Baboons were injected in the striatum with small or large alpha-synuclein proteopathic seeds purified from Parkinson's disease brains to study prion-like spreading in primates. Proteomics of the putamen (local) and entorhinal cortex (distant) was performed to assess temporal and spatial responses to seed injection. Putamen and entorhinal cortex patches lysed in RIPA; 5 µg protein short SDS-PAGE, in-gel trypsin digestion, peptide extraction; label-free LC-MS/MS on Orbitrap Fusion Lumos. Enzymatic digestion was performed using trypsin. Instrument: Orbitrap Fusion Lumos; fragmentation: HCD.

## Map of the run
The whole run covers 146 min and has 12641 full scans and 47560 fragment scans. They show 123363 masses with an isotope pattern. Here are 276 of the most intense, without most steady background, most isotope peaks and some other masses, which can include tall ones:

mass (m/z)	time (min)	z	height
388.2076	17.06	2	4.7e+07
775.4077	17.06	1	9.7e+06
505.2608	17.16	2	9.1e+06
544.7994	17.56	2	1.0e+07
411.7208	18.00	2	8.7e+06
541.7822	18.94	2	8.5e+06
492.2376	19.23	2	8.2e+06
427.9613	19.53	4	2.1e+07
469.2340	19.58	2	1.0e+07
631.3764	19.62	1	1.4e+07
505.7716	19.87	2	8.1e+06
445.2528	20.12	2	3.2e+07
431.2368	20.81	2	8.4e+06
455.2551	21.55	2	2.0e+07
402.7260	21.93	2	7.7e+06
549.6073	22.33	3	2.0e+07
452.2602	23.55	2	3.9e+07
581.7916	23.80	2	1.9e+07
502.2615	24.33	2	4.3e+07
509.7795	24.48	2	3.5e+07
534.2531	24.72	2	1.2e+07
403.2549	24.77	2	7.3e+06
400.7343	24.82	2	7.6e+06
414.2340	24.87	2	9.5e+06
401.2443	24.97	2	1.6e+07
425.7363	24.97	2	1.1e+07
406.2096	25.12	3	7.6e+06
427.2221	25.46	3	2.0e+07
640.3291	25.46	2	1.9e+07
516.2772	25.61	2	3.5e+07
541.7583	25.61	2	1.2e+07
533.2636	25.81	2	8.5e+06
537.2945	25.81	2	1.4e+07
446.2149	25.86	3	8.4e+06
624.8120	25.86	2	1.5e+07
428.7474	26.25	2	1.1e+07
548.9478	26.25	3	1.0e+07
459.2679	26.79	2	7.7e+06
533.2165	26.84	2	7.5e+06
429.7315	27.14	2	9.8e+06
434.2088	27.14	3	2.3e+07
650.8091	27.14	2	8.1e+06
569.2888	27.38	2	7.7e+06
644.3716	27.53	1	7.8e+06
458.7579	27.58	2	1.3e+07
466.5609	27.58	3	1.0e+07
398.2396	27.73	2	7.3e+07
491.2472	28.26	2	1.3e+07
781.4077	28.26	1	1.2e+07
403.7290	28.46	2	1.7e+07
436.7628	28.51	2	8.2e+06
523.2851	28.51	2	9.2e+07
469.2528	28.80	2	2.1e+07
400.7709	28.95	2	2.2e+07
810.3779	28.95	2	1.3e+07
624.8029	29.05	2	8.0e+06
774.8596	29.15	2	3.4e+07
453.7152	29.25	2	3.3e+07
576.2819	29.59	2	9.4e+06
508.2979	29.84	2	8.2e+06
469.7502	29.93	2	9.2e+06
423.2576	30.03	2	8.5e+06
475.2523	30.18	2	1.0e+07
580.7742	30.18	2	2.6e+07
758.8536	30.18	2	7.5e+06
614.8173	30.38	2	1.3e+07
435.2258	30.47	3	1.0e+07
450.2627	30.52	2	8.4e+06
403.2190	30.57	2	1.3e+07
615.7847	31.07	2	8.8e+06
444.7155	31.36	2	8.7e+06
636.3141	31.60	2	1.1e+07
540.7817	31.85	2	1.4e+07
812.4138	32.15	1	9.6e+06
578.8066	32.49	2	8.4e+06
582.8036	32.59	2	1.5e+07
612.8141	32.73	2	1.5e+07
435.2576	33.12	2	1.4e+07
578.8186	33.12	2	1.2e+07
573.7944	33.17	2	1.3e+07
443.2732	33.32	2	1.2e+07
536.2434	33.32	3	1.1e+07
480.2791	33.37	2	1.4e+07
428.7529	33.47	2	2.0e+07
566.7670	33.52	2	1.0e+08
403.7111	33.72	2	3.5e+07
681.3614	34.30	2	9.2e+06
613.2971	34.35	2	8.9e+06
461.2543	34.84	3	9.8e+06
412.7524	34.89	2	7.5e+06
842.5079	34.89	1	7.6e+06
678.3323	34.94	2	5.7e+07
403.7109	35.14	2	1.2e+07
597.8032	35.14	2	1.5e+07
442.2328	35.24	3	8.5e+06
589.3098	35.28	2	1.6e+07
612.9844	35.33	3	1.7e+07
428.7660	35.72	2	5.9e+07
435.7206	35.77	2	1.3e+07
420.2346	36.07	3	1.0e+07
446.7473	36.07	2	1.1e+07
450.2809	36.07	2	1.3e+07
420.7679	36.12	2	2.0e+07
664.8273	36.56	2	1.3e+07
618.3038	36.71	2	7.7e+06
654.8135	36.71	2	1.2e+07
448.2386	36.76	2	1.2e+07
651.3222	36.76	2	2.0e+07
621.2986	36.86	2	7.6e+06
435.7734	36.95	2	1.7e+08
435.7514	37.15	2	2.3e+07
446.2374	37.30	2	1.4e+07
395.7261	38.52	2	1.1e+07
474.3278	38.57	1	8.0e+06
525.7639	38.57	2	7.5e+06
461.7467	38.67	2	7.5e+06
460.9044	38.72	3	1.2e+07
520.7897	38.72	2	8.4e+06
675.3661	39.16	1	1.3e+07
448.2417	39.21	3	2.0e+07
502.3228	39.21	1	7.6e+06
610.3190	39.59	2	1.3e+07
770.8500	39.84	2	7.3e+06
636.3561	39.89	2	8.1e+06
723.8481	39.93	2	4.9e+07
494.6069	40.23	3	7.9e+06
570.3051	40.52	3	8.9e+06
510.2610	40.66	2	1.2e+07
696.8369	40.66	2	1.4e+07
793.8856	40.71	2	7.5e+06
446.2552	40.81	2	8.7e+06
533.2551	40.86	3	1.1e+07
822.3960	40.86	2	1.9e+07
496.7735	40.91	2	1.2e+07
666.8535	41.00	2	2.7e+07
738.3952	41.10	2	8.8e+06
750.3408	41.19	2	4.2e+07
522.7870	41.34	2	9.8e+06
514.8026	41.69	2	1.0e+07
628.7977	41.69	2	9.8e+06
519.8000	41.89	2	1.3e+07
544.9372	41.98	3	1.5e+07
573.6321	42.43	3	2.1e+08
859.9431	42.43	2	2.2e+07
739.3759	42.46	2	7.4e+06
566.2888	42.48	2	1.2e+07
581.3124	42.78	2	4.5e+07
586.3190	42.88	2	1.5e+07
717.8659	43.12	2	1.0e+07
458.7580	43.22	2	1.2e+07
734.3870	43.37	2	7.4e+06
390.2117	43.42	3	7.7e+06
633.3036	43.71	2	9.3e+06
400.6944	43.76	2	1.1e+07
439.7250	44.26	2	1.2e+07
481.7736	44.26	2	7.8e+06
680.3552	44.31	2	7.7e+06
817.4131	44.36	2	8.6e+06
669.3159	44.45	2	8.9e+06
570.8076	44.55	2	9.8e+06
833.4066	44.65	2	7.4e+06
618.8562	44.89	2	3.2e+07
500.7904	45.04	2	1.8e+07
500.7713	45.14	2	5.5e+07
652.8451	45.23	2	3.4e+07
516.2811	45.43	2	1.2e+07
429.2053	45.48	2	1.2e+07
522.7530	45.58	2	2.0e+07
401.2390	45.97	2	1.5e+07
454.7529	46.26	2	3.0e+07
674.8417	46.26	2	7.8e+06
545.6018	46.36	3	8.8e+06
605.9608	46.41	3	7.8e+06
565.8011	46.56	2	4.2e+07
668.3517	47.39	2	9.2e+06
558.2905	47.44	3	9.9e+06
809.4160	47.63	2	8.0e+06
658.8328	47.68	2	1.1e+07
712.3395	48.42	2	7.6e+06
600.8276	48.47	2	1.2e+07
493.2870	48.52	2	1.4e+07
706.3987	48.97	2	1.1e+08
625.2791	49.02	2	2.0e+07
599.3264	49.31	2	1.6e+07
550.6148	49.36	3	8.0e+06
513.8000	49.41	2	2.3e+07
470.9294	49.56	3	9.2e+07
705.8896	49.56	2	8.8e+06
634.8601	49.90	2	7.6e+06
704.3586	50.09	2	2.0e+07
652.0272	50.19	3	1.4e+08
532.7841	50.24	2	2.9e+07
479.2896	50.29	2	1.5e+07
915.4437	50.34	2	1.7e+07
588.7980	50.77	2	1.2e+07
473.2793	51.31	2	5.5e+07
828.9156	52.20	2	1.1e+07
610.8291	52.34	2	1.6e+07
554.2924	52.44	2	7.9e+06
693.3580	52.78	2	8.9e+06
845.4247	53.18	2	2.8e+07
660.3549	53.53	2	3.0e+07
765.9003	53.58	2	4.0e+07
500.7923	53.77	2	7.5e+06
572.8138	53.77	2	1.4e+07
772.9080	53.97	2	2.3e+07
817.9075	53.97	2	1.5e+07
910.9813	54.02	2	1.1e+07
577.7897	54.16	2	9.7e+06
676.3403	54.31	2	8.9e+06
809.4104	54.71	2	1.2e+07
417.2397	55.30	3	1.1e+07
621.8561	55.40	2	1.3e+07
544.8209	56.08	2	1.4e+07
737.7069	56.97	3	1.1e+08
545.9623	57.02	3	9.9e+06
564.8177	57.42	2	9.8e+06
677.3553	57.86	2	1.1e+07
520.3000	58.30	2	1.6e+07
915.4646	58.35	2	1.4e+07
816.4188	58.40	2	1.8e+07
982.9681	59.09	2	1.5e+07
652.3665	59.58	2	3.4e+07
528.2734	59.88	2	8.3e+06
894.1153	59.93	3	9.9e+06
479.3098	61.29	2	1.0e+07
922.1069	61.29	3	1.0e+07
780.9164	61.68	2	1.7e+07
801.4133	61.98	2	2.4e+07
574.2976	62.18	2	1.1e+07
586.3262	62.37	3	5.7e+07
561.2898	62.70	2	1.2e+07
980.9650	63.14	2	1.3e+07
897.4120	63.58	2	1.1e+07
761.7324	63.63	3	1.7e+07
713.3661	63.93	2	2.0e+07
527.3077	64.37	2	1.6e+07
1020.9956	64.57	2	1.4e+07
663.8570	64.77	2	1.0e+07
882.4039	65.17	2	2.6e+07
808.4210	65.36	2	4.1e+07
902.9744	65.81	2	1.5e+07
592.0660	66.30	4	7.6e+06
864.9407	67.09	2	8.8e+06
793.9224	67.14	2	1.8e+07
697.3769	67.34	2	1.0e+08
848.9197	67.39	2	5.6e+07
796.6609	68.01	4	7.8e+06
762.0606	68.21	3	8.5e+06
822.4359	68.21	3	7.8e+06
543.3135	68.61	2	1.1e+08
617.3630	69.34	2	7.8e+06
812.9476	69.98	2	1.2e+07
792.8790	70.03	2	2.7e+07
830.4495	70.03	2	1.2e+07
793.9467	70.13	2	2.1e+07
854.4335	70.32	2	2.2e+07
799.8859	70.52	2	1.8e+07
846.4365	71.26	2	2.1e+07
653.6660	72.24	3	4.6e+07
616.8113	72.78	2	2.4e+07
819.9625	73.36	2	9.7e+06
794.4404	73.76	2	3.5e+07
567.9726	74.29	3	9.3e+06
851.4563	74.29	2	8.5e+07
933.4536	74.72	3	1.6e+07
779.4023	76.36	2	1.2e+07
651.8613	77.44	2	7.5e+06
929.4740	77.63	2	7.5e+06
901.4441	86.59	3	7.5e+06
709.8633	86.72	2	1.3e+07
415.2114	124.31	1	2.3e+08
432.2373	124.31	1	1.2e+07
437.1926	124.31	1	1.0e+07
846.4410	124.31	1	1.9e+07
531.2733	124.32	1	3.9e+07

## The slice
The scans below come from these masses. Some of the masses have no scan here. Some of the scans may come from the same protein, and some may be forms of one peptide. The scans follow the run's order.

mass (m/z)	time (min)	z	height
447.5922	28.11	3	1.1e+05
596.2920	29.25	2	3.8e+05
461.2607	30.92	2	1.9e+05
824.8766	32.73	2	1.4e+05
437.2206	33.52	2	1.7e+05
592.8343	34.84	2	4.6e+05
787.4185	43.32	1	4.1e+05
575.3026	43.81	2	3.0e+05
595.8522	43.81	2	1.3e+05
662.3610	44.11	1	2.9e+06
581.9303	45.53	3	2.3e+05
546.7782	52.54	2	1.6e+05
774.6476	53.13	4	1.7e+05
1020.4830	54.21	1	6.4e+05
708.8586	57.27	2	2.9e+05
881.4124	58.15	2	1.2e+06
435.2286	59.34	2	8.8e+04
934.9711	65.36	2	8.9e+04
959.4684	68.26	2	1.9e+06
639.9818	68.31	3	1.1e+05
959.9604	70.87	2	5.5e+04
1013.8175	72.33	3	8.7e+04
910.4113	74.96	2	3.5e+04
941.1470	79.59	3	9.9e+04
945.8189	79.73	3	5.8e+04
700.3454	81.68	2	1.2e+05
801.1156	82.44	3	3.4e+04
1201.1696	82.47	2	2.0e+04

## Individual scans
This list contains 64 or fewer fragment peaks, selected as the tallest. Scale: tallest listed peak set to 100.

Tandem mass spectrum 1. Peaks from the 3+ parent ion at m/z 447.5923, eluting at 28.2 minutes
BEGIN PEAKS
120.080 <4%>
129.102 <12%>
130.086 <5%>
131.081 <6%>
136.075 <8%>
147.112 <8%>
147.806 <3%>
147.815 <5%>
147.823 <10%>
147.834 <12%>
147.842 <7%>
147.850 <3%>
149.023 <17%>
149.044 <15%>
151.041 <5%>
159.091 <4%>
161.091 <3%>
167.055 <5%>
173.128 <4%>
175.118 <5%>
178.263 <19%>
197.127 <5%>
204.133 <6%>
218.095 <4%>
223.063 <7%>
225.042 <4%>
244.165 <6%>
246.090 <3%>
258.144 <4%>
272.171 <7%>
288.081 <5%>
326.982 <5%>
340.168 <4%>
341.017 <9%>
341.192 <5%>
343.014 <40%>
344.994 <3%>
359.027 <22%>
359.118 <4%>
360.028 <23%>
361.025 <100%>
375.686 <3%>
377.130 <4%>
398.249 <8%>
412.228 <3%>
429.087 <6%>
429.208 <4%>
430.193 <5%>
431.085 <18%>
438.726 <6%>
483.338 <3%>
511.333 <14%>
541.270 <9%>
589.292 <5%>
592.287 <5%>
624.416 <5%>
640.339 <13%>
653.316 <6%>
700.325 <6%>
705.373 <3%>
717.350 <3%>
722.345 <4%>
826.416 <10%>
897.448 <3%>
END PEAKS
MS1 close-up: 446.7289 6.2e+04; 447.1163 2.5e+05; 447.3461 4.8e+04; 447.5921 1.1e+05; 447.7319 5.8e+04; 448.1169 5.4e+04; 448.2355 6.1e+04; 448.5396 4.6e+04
Candidate: RLQLIQGGQAEK, probability 0.90
Source protein: Phenylalanine--tRNA ligase alpha subunit (FARSA, A0A0A0MUU1, Papio anubis)
Peak annotations: y1-H2O+ (129.102) | y1-NH3+ (130.086) | y1+ (147.112) | y2-H2O+ (258.144) | b3+ (398.249) | a4+ (483.338) | b4+ (511.333) | y6+ (589.292) | b5+ (624.416) | y7-NH3+ (700.325) | y7+ (717.350)

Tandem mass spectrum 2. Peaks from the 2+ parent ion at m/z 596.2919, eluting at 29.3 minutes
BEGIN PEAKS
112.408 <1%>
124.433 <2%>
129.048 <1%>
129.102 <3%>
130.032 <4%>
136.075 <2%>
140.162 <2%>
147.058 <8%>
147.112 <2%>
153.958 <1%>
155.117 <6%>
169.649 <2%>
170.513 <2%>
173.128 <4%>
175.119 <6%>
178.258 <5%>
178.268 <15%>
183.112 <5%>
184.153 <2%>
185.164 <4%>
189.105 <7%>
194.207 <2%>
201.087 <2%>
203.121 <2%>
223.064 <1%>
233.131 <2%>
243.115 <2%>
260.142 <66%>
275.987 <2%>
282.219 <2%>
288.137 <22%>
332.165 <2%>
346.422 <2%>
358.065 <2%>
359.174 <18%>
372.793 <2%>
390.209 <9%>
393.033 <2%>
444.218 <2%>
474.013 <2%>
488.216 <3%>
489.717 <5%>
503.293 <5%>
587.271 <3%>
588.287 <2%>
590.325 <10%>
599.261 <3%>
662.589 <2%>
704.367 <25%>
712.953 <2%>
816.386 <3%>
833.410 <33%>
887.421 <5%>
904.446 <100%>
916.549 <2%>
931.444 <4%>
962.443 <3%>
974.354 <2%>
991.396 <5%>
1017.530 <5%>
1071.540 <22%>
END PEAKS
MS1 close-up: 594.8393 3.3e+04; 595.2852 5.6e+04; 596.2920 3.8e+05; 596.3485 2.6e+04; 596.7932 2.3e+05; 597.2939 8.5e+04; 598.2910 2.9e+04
Candidate: C(+71.04)LAENSLGSAR, probability 0.90
Source protein: Neural cell adhesion molecule L1 (L1CAM, A9CB47, Papio anubis)
Peak annotations: a1+ (147.058) | y1+ (175.119) | internal AE (201.087) | a2+ (260.142) | b2+ (288.137) | b3+ (359.174) | y4+ (390.209) | y9-NH3++ (444.218) | b4+ (488.216) | y5+ (503.293) | y6+ (590.325) | y7+ (704.367) | y8-NH3+ (816.386) | y8+ (833.410) | y9-NH3+ (887.421) | y9+ (904.446) | y10+ (1017.530)

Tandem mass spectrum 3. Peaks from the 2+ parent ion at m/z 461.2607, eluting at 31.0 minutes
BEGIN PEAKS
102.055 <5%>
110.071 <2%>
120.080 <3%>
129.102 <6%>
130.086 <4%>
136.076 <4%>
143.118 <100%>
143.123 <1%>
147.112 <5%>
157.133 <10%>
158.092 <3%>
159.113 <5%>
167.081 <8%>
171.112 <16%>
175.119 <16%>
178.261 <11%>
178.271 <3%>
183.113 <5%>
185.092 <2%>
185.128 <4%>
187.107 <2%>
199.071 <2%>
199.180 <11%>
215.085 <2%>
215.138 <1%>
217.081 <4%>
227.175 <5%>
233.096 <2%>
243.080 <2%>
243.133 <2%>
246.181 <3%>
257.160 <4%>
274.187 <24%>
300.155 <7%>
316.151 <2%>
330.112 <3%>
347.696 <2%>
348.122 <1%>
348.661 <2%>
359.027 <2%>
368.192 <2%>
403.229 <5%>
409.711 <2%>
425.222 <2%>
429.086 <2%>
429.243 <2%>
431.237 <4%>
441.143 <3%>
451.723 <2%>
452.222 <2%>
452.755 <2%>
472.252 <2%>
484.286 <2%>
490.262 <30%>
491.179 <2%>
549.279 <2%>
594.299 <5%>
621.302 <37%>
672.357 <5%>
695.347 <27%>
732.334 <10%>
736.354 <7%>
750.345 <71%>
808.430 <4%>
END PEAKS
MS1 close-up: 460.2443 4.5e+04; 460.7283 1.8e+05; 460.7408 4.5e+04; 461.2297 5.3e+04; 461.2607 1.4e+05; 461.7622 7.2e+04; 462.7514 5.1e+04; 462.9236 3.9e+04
Candidate: LLTYNAAR, probability 0.99
Source protein: Short/branched chain specific acyl-CoA dehydrogenase, mitochondrial (ACADSB, A0A096NU37, Papio anubis)
Peak annotations: immonium Y (136.076) | y1-NH3+ (158.092) | y1+ (175.119) | a2+ (199.180) | b2+ (227.175) | y4+ (431.237) | y5+ (594.299) | y6+ (695.347) | y7+ (808.430)
Probable co-eluting peptide: GIEMSEVR [z=2] - b2+ (171.112) | y2+ (274.187) | b3+ (300.155) | y3+ (403.229) | y4+ (490.262) | y5+ (621.302) | y6+ (750.345)

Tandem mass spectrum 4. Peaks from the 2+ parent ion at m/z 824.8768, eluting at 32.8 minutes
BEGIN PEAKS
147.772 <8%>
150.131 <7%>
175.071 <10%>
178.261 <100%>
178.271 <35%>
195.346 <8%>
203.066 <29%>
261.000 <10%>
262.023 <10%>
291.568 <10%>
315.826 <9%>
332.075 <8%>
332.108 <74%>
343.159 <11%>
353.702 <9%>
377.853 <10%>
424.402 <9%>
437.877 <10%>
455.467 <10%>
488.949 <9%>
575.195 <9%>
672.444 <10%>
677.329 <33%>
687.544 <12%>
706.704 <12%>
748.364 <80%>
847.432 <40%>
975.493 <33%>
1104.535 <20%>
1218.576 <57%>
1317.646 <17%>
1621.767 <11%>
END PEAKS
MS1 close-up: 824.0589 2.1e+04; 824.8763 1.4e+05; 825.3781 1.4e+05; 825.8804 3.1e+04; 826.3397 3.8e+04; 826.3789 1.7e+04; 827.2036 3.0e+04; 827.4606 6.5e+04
Candidate: SDEVNEQVAC(+57.02)QE(+14.02)VK, probability 0.85 or another sequence or form, probability 0.15
Source protein: A-kinase anchoring protein 12 (AKAP12, A0A2I3LMR5, Papio anubis)
Peak annotations: a2+ (175.071) | b2+ (203.066) | b3+ (332.108) | internal EVN (343.159) | y5+ (677.329) | y6+ (748.364) | y7+ (847.432) | y8+ (975.493) | y9+ (1104.535) | y10+ (1218.576) | y11+ (1317.646)

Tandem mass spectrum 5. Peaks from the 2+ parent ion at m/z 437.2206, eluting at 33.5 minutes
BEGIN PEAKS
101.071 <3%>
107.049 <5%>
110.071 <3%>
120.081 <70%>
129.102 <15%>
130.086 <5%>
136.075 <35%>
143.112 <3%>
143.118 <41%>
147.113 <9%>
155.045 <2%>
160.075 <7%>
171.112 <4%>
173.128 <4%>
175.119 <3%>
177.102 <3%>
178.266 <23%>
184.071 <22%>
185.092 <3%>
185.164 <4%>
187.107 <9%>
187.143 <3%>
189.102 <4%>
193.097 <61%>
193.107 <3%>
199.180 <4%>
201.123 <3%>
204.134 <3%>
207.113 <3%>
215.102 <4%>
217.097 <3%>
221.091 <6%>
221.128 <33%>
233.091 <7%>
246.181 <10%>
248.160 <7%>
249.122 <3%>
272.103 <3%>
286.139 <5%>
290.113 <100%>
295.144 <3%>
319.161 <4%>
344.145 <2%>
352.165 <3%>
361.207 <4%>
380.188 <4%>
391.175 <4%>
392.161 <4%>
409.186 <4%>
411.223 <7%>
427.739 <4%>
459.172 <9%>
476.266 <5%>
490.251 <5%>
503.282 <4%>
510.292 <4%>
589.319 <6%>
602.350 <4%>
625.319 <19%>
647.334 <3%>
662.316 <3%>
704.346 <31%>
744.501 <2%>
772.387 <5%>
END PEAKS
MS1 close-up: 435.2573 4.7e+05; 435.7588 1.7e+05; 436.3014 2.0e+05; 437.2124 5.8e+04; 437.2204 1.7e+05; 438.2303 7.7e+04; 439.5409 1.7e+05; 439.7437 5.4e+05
Candidate: TFDVYTK, probability 0.99
Source protein: Protein SCAI (SCAI, A0A096NJY8, Papio anubis)
Peak annotations: immonium F (120.081) | y1-H2O+ (129.102) | y1-NH3+ (130.086) | immonium Y (136.075) | y1+ (147.113) | a2+ (221.128) | y2+ (248.160) | b2+ (249.122) | y3+ (411.223) | y4+ (510.292) | y5+ (625.319) | y6+ (772.387)

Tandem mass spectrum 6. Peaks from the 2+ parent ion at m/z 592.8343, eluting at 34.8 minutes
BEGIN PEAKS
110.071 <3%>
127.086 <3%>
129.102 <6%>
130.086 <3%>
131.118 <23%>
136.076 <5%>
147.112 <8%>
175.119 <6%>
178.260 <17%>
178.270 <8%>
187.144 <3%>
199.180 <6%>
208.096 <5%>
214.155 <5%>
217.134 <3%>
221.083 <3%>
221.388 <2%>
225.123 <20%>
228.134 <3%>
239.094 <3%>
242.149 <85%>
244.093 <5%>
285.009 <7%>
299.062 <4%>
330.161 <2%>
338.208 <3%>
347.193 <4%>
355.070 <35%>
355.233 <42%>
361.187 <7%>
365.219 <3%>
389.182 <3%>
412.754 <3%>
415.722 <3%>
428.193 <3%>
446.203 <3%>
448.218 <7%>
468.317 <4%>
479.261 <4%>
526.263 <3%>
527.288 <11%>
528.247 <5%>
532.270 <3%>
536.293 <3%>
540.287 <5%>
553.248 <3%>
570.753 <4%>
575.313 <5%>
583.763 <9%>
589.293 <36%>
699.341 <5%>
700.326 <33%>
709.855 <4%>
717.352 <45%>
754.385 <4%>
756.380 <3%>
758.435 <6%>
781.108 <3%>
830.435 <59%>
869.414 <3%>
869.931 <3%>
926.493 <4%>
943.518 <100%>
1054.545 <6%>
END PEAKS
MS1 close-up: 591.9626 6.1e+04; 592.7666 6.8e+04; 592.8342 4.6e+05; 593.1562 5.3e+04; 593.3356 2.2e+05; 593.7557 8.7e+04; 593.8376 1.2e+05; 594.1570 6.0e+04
Relative to scan 1, this peptide measures about 156.10 Da lighter. Shared peaks include scan 1's y1+, y6+ and y7+. Moved by the same mass: scan 1's b3+ to 242.149 (b2+ here), b4+ to 355.233 (b3+ here), b5+ to 468.317 (b4+ here).
Candidate: LQLIQGGQAEK, probability 0.99
Source protein: Phenylalanine--tRNA ligase alpha subunit (FARSA, A0A0A0MUU1, Papio anubis)
Peak annotations: y1-H2O+ (129.102) | y1-NH3+ (130.086) | y1+ (147.112) | a2+ (214.155) | b2-NH3+ (225.123) | b2+ (242.149) | b3-NH3+ (338.208) | y3+ (347.193) | b3+ (355.233) | y8++ (415.722) | b4+ (468.317) | y10-H2O++ (527.288) | y5+ (532.270) | y10++ (536.293) | y6+ (589.293) | y7-H2O+ (699.341) | y7-NH3+ (700.326) | y7+ (717.352) | y8+ (830.435) | y9-NH3+ (926.493) | y9+ (943.518) | y10-NH3+ (1054.545)

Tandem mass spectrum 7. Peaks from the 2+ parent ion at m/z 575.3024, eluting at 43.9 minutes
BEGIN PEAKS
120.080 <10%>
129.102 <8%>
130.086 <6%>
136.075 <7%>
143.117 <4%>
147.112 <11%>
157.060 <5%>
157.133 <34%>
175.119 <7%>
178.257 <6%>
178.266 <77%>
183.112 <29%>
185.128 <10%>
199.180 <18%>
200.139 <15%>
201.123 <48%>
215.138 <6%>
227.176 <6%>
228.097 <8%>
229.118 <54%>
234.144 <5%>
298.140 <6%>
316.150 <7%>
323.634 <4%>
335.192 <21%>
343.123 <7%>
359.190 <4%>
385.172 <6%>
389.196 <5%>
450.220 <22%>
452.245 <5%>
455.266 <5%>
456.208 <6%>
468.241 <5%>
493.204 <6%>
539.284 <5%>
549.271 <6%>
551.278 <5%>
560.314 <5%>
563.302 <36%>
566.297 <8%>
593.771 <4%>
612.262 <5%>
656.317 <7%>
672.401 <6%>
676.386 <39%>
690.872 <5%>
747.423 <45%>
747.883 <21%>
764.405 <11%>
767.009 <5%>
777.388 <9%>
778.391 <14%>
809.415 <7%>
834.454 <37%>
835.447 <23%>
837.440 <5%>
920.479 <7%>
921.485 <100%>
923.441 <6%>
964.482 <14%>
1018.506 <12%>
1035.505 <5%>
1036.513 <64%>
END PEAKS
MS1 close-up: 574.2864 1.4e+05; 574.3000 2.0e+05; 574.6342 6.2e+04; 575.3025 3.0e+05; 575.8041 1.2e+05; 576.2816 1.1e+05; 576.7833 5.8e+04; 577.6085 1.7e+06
Candidate: LDSSALLDTSK, probability 0.99
Source protein: Leucine-rich PPR motif-containing protein, mitochondrial (LRPPRC, A0A096N260, Papio anubis)
Peak annotations: y1-H2O+ (129.102) | y1-NH3+ (130.086) | y1+ (147.112) | internal AL-CO (157.133) | internal AL (185.128) | internal LL-CO (199.180) | a2+ (201.123) | internal LL (227.176) | b2+ (229.118) | y2+ (234.144) | b3-H2O+ (298.140) | b3+ (316.150) | y3+ (335.192) | internal SSAL (359.190) | b4-H2O+ (385.172) | y4+ (450.220) | y9-H2O++ (452.245) | b5-H2O+ (456.208) | y5+ (563.302) | parent-H2O++ (566.297) | y6+ (676.386) | y7+ (747.423) | y8+ (834.454) | y9+ (921.485) | y10-H2O+ (1018.506) | y10+ (1036.513)

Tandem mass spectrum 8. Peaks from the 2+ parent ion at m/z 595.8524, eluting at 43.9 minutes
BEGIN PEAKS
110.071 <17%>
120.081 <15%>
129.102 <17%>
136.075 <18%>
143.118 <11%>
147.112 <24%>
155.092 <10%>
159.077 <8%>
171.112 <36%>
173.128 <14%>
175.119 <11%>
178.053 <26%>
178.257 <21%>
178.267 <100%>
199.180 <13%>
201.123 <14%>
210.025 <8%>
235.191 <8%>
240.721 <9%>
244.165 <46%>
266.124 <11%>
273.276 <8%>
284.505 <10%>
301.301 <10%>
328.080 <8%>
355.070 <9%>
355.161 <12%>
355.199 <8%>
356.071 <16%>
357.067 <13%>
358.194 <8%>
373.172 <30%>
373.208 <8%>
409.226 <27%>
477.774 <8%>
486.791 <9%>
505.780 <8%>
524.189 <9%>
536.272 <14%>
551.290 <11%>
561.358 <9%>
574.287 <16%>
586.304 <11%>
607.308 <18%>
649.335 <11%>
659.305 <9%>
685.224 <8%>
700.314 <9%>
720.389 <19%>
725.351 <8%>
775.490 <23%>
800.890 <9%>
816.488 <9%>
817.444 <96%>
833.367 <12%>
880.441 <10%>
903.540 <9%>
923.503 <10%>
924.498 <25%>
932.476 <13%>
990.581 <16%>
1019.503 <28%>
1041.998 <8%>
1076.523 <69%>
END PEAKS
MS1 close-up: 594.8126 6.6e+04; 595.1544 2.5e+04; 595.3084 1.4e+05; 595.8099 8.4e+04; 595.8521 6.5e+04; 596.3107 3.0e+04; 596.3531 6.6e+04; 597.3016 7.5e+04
Candidate: LSSQTITTIVK, probability 0.90
Source protein: Grancalcin (GCA, A0A096NXL3, Papio anubis)
Peak annotations: y1-H2O+ (129.102) | y1+ (147.112) | a2+ (173.128) | b2+ (201.123) | y9-H2O++ (486.791) | y5+ (561.358) | y7+ (775.490) | y9+ (990.581)

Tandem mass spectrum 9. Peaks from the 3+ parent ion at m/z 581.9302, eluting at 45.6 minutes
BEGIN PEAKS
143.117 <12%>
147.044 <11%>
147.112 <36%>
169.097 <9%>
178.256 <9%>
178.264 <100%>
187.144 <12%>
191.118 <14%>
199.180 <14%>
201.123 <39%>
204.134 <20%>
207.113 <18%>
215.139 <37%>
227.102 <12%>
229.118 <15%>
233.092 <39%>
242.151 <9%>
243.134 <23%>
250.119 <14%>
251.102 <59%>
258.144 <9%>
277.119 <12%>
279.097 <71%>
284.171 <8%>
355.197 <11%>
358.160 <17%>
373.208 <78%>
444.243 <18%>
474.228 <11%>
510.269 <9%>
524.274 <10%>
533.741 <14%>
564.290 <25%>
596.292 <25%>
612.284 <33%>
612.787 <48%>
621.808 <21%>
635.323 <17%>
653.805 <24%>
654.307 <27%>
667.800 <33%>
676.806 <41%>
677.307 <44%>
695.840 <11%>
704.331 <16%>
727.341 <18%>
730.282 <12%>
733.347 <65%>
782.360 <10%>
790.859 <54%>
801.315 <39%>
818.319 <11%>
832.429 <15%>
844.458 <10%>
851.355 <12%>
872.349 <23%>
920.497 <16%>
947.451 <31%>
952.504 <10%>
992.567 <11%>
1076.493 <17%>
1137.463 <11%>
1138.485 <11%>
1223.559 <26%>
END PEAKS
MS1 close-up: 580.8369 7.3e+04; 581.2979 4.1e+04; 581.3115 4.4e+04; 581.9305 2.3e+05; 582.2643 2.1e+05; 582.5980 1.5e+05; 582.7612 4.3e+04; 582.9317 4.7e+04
Candidate: YDIEFEDKEMAPEK, probability 0.99
Source protein: Neural cell adhesion molecule L1 (L1CAM, A9CB47, Papio anubis)
Peak annotations: y1+ (147.112) | internal AP (169.097) | internal DI-CO (201.123) | internal IE-CO (215.139) | internal PE (227.102) | internal DI (229.118) | internal IE (243.134) | a2+ (251.102) | y2-H2O+ (258.144) | internal EF (277.119) | b2+ (279.097) | y3-H2O+ (355.197) | internal DIE (358.160) | y3+ (373.208) | y4+ (444.243) | y8++ (474.228) | y10++ (612.284) | y10++ isotope (612.787) | y11-H2O++ (667.800) | y11++ (676.806) | y11++ isotope (677.307) | y6+ (704.331) | y12++ (733.347) | y13++ (790.859) | y7+ (832.429) | y8+ (947.451) | y9+ (1076.493) | y10+ (1223.559)

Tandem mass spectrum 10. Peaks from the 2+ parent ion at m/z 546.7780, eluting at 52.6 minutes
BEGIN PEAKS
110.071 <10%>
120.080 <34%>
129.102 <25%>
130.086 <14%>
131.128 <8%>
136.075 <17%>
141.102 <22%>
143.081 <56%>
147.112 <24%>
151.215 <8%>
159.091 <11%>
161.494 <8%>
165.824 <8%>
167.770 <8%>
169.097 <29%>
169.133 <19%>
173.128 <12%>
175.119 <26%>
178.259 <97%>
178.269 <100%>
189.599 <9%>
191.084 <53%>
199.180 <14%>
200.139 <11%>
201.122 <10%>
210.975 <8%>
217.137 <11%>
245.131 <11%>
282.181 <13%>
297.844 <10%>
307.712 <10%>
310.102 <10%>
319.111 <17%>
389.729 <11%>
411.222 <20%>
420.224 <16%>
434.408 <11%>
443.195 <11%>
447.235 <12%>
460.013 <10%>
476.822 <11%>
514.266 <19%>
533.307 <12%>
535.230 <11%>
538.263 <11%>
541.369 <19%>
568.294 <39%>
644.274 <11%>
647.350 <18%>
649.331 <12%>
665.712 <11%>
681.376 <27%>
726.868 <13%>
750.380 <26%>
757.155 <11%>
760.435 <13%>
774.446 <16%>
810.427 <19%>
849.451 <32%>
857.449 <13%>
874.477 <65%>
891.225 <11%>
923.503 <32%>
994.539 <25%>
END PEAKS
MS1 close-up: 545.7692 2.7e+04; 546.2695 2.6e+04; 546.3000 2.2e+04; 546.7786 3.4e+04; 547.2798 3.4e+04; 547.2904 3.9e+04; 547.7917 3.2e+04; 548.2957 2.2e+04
Candidate: SMNINLWSK, probability 0.99
Source protein: Leucine-rich PPR motif-containing protein, mitochondrial (LRPPRC, A0A096N260, Papio anubis)
Peak annotations: y1-H2O+ (129.102) | y1-NH3+ (130.086) | y1+ (147.112) | immonium W (159.091) | a2+ (191.084) | y3+ (420.224) | y4+ (533.307) | parent-NH3++ (538.263) | y5+ (647.350) | y6+ (760.435) | y7-NH3+ (857.449) | y7+ (874.477)

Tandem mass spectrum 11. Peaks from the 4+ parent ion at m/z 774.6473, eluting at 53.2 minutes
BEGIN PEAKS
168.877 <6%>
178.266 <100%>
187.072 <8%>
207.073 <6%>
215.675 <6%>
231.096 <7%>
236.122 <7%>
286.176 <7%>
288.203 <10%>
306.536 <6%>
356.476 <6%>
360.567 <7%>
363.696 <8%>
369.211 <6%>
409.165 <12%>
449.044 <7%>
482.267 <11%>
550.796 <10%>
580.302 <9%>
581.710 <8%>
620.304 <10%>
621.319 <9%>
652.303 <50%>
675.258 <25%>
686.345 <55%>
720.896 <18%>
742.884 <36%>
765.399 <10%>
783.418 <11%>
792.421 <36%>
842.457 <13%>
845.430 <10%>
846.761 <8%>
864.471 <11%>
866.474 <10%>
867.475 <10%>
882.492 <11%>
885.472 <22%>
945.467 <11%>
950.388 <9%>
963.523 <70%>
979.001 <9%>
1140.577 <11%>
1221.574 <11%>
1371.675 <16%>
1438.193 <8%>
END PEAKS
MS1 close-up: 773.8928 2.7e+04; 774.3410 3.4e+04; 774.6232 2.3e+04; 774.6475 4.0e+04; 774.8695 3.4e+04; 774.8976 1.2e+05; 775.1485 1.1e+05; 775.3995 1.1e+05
Candidate: ETVKPVEVEEGESVVLPC(+71.04)HPPPSAEPLR, probability 0.40 or another sequence or form, probability 0.60
Source protein: Neural cell adhesion molecule L1 (L1CAM, A9CB47, Papio anubis), if the peptide is right
Peak annotations: internal EG (187.072) | b2+ (231.096) | internal SVV (286.176) | y2+ (288.203) | internal PC(+71.04)H (409.165) | y9++ (482.267) | y10++ (550.796) | y12++ (686.345) | y13++ (742.884) | b7+ (783.418) | y14++ (792.421) | y8+ (866.474) | y8+ isotope (867.475) | b8+ (882.492) | y16++ (885.472) | y9+ (963.523) | b10+ (1140.577) | y12+ (1371.675)

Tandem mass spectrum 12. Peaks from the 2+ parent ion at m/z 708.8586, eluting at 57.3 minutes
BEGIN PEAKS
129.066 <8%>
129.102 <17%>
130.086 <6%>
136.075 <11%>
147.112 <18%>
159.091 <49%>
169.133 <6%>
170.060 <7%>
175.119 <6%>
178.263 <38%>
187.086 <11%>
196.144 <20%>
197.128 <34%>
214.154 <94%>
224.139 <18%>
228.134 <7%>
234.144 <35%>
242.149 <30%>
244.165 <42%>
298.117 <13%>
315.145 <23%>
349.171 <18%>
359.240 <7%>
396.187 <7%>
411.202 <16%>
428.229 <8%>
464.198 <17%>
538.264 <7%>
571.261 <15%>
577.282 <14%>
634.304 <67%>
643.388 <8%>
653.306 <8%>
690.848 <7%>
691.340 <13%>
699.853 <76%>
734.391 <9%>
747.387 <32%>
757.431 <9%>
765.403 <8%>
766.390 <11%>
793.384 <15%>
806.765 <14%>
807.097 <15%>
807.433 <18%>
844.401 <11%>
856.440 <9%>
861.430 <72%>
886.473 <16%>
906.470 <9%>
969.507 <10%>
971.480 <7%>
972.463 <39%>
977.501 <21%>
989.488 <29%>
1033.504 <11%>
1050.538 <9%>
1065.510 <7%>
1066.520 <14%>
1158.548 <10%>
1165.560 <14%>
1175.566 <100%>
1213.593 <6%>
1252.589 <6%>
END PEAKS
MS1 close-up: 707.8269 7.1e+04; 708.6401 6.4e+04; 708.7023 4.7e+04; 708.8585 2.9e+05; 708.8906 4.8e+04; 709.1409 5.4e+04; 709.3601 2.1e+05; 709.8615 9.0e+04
Candidate: QIWQNLGLDDSK, probability 0.99
Source protein: Alanine--tRNA ligase (AARS, A0A096NPI6, Papio anubis)
Peak annotations: y1-H2O+ (129.102) | y1-NH3+ (130.086) | y1+ (147.112) | immonium W (159.091) | a2+ (214.154) | b2-H2O+ (224.139) | internal NL (228.134) | y2+ (234.144) | b2+ (242.149) | internal WQ (315.145) | y3+ (349.171) | b3-NH3+ (411.202) | b3+ (428.229) | y4+ (464.198) | y5+ (577.282) | y6+ (634.304) | b5-NH3+ (653.306) | parent-H2O++ (699.853) | y7+ (747.387) | b6-H2O+ (765.403) | b6-NH3+ (766.390) | y8-NH3+ (844.401) | y8+ (861.430) | y9-H2O+ (971.480) | y9-NH3+ (972.463) | y9+ (989.488) | b9-H2O+ (1050.538) | y10-NH3+ (1158.548) | b10-H2O+ (1165.560) | y10+ (1175.566) | b11-H2O+ (1252.589)

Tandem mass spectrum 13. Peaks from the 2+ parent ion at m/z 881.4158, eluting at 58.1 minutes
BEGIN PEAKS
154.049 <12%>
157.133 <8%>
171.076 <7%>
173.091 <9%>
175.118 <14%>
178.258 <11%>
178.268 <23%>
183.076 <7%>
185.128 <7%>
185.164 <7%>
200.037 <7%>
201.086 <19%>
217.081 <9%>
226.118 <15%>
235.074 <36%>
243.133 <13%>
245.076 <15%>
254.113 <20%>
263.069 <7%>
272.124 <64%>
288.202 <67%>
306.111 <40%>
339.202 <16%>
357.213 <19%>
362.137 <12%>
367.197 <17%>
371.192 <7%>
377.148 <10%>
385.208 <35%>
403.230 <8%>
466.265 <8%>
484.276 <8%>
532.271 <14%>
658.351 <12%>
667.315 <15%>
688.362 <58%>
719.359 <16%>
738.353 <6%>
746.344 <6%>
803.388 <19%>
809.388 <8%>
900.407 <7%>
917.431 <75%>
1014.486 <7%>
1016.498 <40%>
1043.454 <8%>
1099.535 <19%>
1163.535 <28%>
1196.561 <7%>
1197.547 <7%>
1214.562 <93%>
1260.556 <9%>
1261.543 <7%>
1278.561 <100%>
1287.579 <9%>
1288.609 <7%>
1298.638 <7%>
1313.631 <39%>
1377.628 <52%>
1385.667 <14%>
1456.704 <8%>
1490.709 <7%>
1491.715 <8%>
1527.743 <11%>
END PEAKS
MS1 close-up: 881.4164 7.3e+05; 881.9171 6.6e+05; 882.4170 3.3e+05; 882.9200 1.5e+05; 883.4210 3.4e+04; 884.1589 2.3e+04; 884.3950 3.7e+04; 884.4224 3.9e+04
Candidate: EAALVDM(+15.99)VNDGVEDLR, probability 0.99
Source protein: Glutathione S-transferase (GSTP1, A0A2I3M2F5, Papio anubis)
Peak annotations: internal AL-CO (157.133) | a2+ (173.091) | y1+ (175.118) | b2-H2O+ (183.076) | internal AL (185.128) | b2+ (201.086) | internal ED-CO (217.081) | internal DM(+15.99)-CO (235.074) | internal ED (245.076) | b3-H2O+ (254.113) | internal DM(+15.99) (263.069) | b3+ (272.124) | y2+ (288.202) | a4+ (357.213) | internal VDM(+15.99) (362.137) | b4-H2O+ (367.197) | b4+ (385.208) | y3+ (403.230) | b5-H2O+ (466.265) | b5+ (484.276) | y4+ (532.271) | y6+ (688.362) | b7+ (746.344) | y7+ (803.388) | y8-NH3+ (900.407) | y8+ (917.431) | y9+ (1016.498) | y10-CH4SO+ (1099.535) | y10+ (1163.535) | y11-CH4SO+ (1214.562) | y11-H2O+ (1260.556) | y11-NH3+ (1261.543) | y11+ (1278.561) | y12-CH4SO+ (1313.631) | y12+ (1377.628) | y13+ (1490.709) | y13+ isotope (1491.715)

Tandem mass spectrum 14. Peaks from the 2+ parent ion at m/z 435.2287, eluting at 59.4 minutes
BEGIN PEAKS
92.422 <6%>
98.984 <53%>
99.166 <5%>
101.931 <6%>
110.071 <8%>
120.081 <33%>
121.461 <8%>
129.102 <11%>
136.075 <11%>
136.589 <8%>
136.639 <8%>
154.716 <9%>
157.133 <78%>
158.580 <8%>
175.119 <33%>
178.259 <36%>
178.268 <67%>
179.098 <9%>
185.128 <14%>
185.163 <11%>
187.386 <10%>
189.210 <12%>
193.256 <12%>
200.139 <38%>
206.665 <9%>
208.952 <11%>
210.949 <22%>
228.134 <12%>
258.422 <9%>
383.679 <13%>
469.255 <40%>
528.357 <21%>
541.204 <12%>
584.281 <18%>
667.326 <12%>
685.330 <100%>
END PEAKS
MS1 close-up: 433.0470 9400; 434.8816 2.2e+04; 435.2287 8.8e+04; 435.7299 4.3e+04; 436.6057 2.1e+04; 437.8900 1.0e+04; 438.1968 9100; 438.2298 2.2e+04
Candidate: ALTDFFR, probability 0.99
Source protein: Grancalcin (GCA, A0A096NXL3, Papio anubis)
Peak annotations: immonium F (120.081) | a2+ (157.133) | y1+ (175.119) | b2+ (185.128) | y3+ (469.255) | y4+ (584.281) | y5+ (685.330)

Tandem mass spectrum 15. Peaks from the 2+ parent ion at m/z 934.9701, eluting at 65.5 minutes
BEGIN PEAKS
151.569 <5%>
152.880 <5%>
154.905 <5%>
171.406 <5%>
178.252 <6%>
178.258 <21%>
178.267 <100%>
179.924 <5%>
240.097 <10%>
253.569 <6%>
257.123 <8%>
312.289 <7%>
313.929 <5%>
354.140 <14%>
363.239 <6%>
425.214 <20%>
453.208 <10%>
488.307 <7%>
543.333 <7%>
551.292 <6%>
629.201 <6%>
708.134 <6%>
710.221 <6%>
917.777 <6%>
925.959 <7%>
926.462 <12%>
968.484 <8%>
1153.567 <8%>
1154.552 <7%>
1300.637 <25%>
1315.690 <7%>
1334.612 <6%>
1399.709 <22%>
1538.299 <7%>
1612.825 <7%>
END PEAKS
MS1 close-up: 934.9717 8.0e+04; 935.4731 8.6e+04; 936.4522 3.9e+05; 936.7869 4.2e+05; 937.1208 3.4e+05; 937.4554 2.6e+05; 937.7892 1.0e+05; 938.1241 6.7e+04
Candidate: QQNVVFNAETYSDLIK, probability 0.90
Source protein: Leucine-rich PPR motif-containing protein, mitochondrial (LRPPRC, A0A096N260, Papio anubis)
Peak annotations: b2-NH3+ (240.097) | b2+ (257.123) | b3-NH3+ (354.140) | b4-NH3+ (453.208) | y4+ (488.307) | b5-H2O+ (551.292) | parent-H2O++ (925.959) | parent-NH3++ (926.462) | y8+ (968.484) | y10+ (1153.567) | y11+ (1300.637) | y12+ (1399.709) | y14+ (1612.825)

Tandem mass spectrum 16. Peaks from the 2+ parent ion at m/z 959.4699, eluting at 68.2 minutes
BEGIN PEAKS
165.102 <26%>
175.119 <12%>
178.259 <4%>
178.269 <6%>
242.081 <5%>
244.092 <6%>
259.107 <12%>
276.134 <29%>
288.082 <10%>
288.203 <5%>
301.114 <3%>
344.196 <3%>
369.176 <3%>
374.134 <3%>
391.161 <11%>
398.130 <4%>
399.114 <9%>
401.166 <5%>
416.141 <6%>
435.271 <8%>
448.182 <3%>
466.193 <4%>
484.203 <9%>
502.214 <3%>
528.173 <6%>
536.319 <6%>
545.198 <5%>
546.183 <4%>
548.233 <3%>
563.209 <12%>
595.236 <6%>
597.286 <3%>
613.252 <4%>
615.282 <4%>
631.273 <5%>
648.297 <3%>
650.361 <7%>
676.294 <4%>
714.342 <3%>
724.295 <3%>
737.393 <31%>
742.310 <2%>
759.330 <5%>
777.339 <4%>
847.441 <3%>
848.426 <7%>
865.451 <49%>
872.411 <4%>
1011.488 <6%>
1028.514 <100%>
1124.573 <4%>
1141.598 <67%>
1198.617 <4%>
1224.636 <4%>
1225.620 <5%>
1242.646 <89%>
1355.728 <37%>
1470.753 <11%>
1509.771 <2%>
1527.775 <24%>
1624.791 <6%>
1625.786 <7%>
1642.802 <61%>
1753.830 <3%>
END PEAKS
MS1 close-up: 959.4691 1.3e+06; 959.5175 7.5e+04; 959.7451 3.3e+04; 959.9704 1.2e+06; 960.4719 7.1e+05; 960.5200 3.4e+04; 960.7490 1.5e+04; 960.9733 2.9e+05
Candidate: FQDGDLTLYQSNTFLR, probability 0.99
Source protein: Glutathione S-transferase (GSTP1, A0A2I3M2F5, Papio anubis)
Peak annotations: y1+ (175.119) | internal QD (244.092) | b2-NH3+ (259.107) | b2+ (276.134) | internal DGD (288.082) | y2+ (288.203) | internal QDG (301.114) | b3-NH3+ (374.134) | b3+ (391.161) | internal DGDL (401.166) | internal QDGD (416.141) | y3+ (435.271) | b4+ (448.182) | y4+ (536.319) | b5-H2O+ (545.198) | b5-NH3+ (546.183) | b5+ (563.209) | a6+ (648.297) | y5+ (650.361) | b6+ (676.294) | y6+ (737.393) | b7-H2O+ (759.330) | b7+ (777.339) | y7-H2O+ (847.441) | y7-NH3+ (848.426) | y7+ (865.451) | b8-H2O+ (872.411) | y8-NH3+ (1011.488) | y8+ (1028.514) | y9-NH3+ (1124.573) | y9+ (1141.598) | y10-H2O+ (1224.636) | y10-NH3+ (1225.620) | y10+ (1242.646) | y11+ (1355.728) | y12+ (1470.753) | y13-H2O+ (1509.771) | y13+ (1527.775) | y14-H2O+ (1624.791) | y14-NH3+ (1625.786) | y14+ (1642.802) | y15-NH3+ (1753.830)

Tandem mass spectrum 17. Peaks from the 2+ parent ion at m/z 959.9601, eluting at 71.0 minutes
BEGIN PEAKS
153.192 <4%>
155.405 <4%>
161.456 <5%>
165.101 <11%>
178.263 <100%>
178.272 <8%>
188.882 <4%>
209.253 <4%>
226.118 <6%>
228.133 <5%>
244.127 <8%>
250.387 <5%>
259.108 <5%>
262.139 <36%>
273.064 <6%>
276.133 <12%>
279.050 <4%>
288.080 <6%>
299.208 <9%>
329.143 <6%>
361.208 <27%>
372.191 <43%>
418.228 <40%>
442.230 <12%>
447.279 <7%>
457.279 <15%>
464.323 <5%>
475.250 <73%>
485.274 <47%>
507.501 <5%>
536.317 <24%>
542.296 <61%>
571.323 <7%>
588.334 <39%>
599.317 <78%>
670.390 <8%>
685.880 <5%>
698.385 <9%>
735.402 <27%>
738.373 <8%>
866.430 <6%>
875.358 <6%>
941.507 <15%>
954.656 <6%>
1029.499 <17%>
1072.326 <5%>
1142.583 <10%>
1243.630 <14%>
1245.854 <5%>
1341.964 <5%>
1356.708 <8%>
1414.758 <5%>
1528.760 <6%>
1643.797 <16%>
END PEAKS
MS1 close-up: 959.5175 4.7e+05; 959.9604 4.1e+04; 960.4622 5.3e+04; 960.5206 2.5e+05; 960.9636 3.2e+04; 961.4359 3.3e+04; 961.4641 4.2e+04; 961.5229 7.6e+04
Compared with scan 16, the neutral mass is about 0.98 Da heavier. Shared peaks include scan 16's b2+ and y4+. Moved by the same mass: scan 16's y6+ to 738.373, y7+ to 866.430, y8+ to 1029.499, y9+ to 1142.583, y10+ to 1243.630.
Candidate: FQDGDLTLYQSN(+0.98)TFLR, probability 0.90
Source protein: Glutathione S-transferase (GSTP1, A0A2I3M2F5, Papio anubis)
Peak annotations: b2-NH3+ (259.108) | b2+ (276.133) | y4+ (536.317) | y6+ (738.373) | y7+ (866.430) | y8+ (1029.499) | y9+ (1142.583) | y10+ (1243.630) | y11+ (1356.708) | y13+ (1528.760) | y14+ (1643.797)

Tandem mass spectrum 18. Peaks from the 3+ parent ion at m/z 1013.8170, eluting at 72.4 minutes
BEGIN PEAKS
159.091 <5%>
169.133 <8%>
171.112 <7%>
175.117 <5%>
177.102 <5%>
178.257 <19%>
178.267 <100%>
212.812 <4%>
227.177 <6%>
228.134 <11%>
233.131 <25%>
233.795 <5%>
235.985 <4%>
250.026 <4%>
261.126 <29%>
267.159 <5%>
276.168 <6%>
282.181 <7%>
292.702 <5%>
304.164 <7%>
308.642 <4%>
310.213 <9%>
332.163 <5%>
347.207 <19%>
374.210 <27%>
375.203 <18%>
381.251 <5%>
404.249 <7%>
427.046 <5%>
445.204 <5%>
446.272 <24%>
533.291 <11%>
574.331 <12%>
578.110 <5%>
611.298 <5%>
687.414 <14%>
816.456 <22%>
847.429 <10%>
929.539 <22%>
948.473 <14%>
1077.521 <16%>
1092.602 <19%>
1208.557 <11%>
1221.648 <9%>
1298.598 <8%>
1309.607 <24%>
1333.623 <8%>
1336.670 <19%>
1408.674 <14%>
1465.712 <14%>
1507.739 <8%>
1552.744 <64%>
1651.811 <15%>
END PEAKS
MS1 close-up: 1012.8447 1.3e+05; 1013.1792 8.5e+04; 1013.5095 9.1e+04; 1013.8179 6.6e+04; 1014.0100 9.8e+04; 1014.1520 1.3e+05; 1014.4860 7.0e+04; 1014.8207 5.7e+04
Candidate: M(+15.99)LLADQGQSWKEEVVTMETWQEGSLK, probability 0.90
Source protein: Glutathione S-transferase (GSTP1, A0A2I3M2F5, Papio anubis)
Peak annotations: immonium W (159.091) | a2+ (233.131) | b2+ (261.126) | b3-CH4SO+ (310.213) | internal VTM (332.163) | b3+ (374.210) | b4-CH4SO+ (381.251) | y4+ (404.249) | y5+ (533.291) | y7+ (847.429) | y8+ (948.473) | y9+ (1077.521) | y10+ (1208.557) | y11+ (1309.607) | y23++ (1333.623) | y12+ (1408.674) | y13+ (1507.739)
Probable co-eluting peptide: AVGFVSEDEYLEIQGITR [z=2] - b2+ (171.112) | y1+ (175.117) | b3+ (228.134) | y2+ (276.168) | b4+ (375.203) | y4+ (446.272) | y5+ (574.331) | y6+ (687.414) | y7+ (816.456) | y8+ (929.539) | y9+ (1092.602) | y10+ (1221.648) | y11+ (1336.670) | y12+ (1465.712) | y13+ (1552.744) | y14+ (1651.811)

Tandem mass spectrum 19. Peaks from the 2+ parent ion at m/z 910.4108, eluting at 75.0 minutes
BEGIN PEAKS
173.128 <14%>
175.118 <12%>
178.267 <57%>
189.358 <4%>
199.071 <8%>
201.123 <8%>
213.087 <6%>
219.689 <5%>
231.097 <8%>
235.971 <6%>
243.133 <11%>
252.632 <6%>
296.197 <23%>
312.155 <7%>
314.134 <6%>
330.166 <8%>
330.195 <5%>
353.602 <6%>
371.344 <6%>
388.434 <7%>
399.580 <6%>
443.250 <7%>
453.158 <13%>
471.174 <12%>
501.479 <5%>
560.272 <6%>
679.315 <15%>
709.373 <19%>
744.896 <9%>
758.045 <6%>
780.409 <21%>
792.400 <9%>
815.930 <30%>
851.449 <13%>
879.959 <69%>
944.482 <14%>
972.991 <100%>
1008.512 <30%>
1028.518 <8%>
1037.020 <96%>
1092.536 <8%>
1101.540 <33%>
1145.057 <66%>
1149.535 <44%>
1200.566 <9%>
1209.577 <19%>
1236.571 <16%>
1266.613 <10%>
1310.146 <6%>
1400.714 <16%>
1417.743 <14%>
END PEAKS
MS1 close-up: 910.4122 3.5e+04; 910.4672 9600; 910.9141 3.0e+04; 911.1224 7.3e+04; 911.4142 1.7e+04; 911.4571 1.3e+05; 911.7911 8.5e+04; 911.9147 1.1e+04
Candidate: (-17.03)-QETELSPEMISSGSWR, probability 0.90
Source protein: Phenylalanine--tRNA ligase alpha subunit (FARSA, A0A0A0MUU1, Papio anubis)
Peak annotations: y1+ (175.118) | a2+ (213.087) | a3+ (314.134) | b4-H2O+ (453.158) | b4+ (471.174) | y6+ (679.315) | y7+ (792.400) | y10+ (1149.535) | y11+ (1236.571)

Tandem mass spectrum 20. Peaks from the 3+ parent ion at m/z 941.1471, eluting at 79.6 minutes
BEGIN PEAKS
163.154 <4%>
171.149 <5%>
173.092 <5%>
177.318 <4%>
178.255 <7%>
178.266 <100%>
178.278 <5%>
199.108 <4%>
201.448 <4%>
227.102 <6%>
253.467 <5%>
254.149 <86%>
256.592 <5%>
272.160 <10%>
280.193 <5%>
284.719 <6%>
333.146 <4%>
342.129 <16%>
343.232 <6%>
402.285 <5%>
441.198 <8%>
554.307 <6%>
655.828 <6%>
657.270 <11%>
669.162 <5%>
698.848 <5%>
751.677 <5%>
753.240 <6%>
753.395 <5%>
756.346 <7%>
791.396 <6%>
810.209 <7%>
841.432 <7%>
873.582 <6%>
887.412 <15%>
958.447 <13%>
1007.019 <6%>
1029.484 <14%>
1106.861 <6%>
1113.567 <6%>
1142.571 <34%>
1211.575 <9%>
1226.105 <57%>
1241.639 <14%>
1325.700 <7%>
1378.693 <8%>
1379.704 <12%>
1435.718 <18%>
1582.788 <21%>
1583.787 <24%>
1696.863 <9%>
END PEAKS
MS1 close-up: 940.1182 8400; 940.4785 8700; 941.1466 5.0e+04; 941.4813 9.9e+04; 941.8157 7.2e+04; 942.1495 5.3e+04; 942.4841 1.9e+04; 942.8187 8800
Candidate: ATVVPEDVSEVIFGHVLAAGC(+57.02)GQNPVR, probability 0.90
Source protein: Acetyl-CoA acetyltransferase 2 (ACAT2, A0A096N1E5, Papio anubis)
Peak annotations: b2+ (173.092) | internal PE-CO (199.108) | internal PE (227.102) | b3-H2O+ (254.149) | b3+ (272.160) | internal PED (342.129) | internal VPED (441.198) | internal PEDVSE (657.270) | y8+ (887.412) | y9+ (958.447) | y10+ (1029.484) | y11+ (1142.571) | b24++ (1226.105) | y12+ (1241.639) | y13+ (1378.693) | y13+ isotope (1379.704) | y14+ (1435.718) | y15+ (1582.788) | y15+ isotope (1583.787)

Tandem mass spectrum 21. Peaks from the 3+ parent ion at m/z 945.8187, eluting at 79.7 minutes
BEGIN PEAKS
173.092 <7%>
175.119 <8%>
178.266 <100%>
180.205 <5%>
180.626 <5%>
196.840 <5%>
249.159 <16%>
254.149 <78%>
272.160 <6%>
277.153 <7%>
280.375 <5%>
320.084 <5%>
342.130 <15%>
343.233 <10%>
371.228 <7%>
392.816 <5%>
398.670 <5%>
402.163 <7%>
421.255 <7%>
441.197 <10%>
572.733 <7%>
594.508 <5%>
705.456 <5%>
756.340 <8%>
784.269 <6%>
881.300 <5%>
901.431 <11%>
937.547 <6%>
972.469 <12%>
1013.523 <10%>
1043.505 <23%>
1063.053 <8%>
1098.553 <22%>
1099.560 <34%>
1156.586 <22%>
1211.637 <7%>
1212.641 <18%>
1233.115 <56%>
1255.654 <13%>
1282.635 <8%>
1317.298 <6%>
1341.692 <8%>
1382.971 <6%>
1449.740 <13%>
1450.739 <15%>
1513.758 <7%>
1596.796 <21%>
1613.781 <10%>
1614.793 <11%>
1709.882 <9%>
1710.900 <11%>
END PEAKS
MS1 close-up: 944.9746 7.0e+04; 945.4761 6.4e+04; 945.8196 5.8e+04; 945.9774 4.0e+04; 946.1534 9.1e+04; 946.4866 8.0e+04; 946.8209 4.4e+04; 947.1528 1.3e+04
Against scan 20, the neutral mass is about 14.01 Da heavier. The peaks in common include that scan's b2+ and b3+. Shifted by that mass, divided by the ion's charge: scan 20's b24++ to 1233.115, y8+ to 901.431, y9+ to 972.469, y10+ to 1043.505, y11+ to 1156.586.
Candidate: ATVVPEDVSEVIFGHVLAAGC(+71.04)GQNPVR, probability 0.65 or another sequence or form, probability 0.35
Source protein: Acetyl-CoA acetyltransferase 2 (ACAT2, A0A096N1E5, Papio anubis), if the peptide is right
Peak annotations: b2+ (173.092) | y1+ (175.119) | b3-H2O+ (254.149) | b3+ (272.160) | internal PED (342.130) | a4+ (343.233) | b4+ (371.228) | internal HVLA (421.255) | internal VPED (441.197) | y8+ (901.431) | y9+ (972.469) | y10+ (1043.505) | y11+ (1156.586) | b24++ (1233.115) | y12+ (1255.654) | y24++ (1282.635) | y14+ (1449.740) | y14+ isotope (1450.739) | y15+ (1596.796) | y16+ (1709.882)

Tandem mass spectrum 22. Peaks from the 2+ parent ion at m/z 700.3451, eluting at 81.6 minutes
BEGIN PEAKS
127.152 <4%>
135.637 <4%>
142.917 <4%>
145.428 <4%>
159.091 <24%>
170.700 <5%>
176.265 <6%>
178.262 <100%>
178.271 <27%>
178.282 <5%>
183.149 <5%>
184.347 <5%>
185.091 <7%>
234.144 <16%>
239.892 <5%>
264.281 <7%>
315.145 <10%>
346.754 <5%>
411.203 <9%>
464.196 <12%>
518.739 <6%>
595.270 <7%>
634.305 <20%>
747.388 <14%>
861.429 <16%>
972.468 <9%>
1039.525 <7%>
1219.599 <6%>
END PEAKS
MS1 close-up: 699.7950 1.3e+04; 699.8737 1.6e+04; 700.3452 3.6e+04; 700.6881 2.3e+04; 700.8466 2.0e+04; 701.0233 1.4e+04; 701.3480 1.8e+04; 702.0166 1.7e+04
Relative to scan 12, the neutral mass is about 17.03 Da lighter. Recurring here: scan 12's y2+, y4+, y6+, y7+ and y8+. Moved by the same mass: that scan's b3+ to 411.203.
Candidate: (-17.03)-QIWQNLGLDDSK, probability 0.99
Source protein: Alanine--tRNA ligase (AARS, A0A096NPI6, Papio anubis)
Peak annotations: immonium W (159.091) | y2+ (234.144) | b3+ (411.203) | y4+ (464.196) | y6+ (634.305) | y7+ (747.388) | y8+ (861.429) | y9-NH3+ (972.468)

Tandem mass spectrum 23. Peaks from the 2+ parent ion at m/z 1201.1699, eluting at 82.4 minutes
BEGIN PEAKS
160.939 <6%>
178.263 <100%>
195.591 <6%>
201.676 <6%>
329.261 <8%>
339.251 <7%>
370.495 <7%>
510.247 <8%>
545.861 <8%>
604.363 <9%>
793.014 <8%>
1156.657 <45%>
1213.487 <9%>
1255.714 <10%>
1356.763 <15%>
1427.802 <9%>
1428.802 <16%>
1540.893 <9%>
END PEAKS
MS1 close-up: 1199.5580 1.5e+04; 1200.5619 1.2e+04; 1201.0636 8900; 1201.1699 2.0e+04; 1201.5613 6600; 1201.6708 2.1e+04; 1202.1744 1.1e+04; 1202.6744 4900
Candidate: TIIGSFNGALATVPVQDLGSTVIK, probability 0.90
Source protein: Acetyl-CoA acetyltransferase 2 (ACAT2, A0A096N1E5, Papio anubis)
Peak annotations: y6+ (604.363) | y11+ (1156.657) | y12+ (1255.714) | y13+ (1356.763) | y14+ (1427.802) | y14+ isotope (1428.802) | y15+ (1540.893)

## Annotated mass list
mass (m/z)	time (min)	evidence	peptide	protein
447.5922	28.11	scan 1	RLQLIQGGQAEK	FARSA
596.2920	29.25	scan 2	C(+71.04)LAENSLGSAR	L1CAM
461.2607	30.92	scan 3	LLTYNAAR	ACADSB
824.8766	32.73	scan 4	SDEVNEQVAC(+57.02)QE(+14.02)VK	AKAP12
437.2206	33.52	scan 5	TFDVYTK	SCAI
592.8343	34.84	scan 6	LQLIQGGQAEK	FARSA
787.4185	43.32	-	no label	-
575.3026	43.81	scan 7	LDSSALLDTSK	LRPPRC
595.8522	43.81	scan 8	LSSQTITTIVK	GCA
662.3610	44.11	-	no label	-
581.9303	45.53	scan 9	YDIEFEDKEMAPEK	L1CAM
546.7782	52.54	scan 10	SMNINLWSK	LRPPRC
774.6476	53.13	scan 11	ETVKPVEVEEGESVVLPC(+71.04)HPPPSAEPLR (only a guess)	L1CAM, if the peptide is right
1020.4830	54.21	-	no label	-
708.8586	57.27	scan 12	QIWQNLGLDDSK	AARS
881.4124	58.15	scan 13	EAALVDM(+15.99)VNDGVEDLR	GSTP1
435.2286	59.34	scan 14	ALTDFFR	GCA
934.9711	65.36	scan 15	QQNVVFNAETYSDLIK	LRPPRC
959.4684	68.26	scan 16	FQDGDLTLYQSNTFLR	GSTP1
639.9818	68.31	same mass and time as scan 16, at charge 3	FQDGDLTLYQSNTFLR	GSTP1
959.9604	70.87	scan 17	FQDGDLTLYQSN(+0.98)TFLR	GSTP1
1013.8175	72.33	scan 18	M(+15.99)LLADQGQSWKEEVVTMETWQEGSLK	GSTP1
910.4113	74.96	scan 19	(-17.03)-QETELSPEMISSGSWR	FARSA
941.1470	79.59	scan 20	ATVVPEDVSEVIFGHVLAAGC(+57.02)GQNPVR	ACAT2
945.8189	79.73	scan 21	ATVVPEDVSEVIFGHVLAAGC(+71.04)GQNPVR (uncertain)	ACAT2, if the peptide is right
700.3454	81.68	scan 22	(-17.03)-QIWQNLGLDDSK	AARS
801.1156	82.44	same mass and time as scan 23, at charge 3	TIIGSFNGALATVPVQDLGSTVIK	ACAT2
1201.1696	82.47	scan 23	TIIGSFNGALATVPVQDLGSTVIK	ACAT2

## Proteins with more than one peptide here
- Scans 1, 6 and 19: 3 peptides of Phenylalanine--tRNA ligase alpha subunit (FARSA, A0A0A0MUU1, Papio anubis). These scans cover residues 202-213 and 251-266 of its 571 residues.
- Scans 2 and 9: 2 peptides of Neural cell adhesion molecule L1 (L1CAM, A9CB47, Papio anubis). These scans cover residues 379-389 and 715-728 of its 1324 residues. Scan 11 may belong here too.
- Scans 7, 10 and 15: 3 peptides of Leucine-rich PPR motif-containing protein, mitochondrial (LRPPRC, A0A096N260, Papio anubis). These scans cover residues 615-623, 804-814 and 1127-1142 of its 1461 residues.
- Scans 8 and 14: 2 peptides of Grancalcin (GCA, A0A096NXL3, Papio anubis). These scans cover residues 156-166 and 188-194 of its 218 residues.
- Scans 13, 16, 17 and 18: 3 peptides of Glutathione S-transferase (GSTP1, A0A2I3M2F5, Papio anubis). These scans cover residues 20-45, 56-71 and 86-101 of its 210 residues.
- Scans 20 and 23: 2 peptides of Acetyl-CoA acetyltransferase 2 (ACAT2, A0A096N1E5, Papio anubis). These scans cover residues 16-39 and 45-71 of its 397 residues. Scan 21 may belong here too.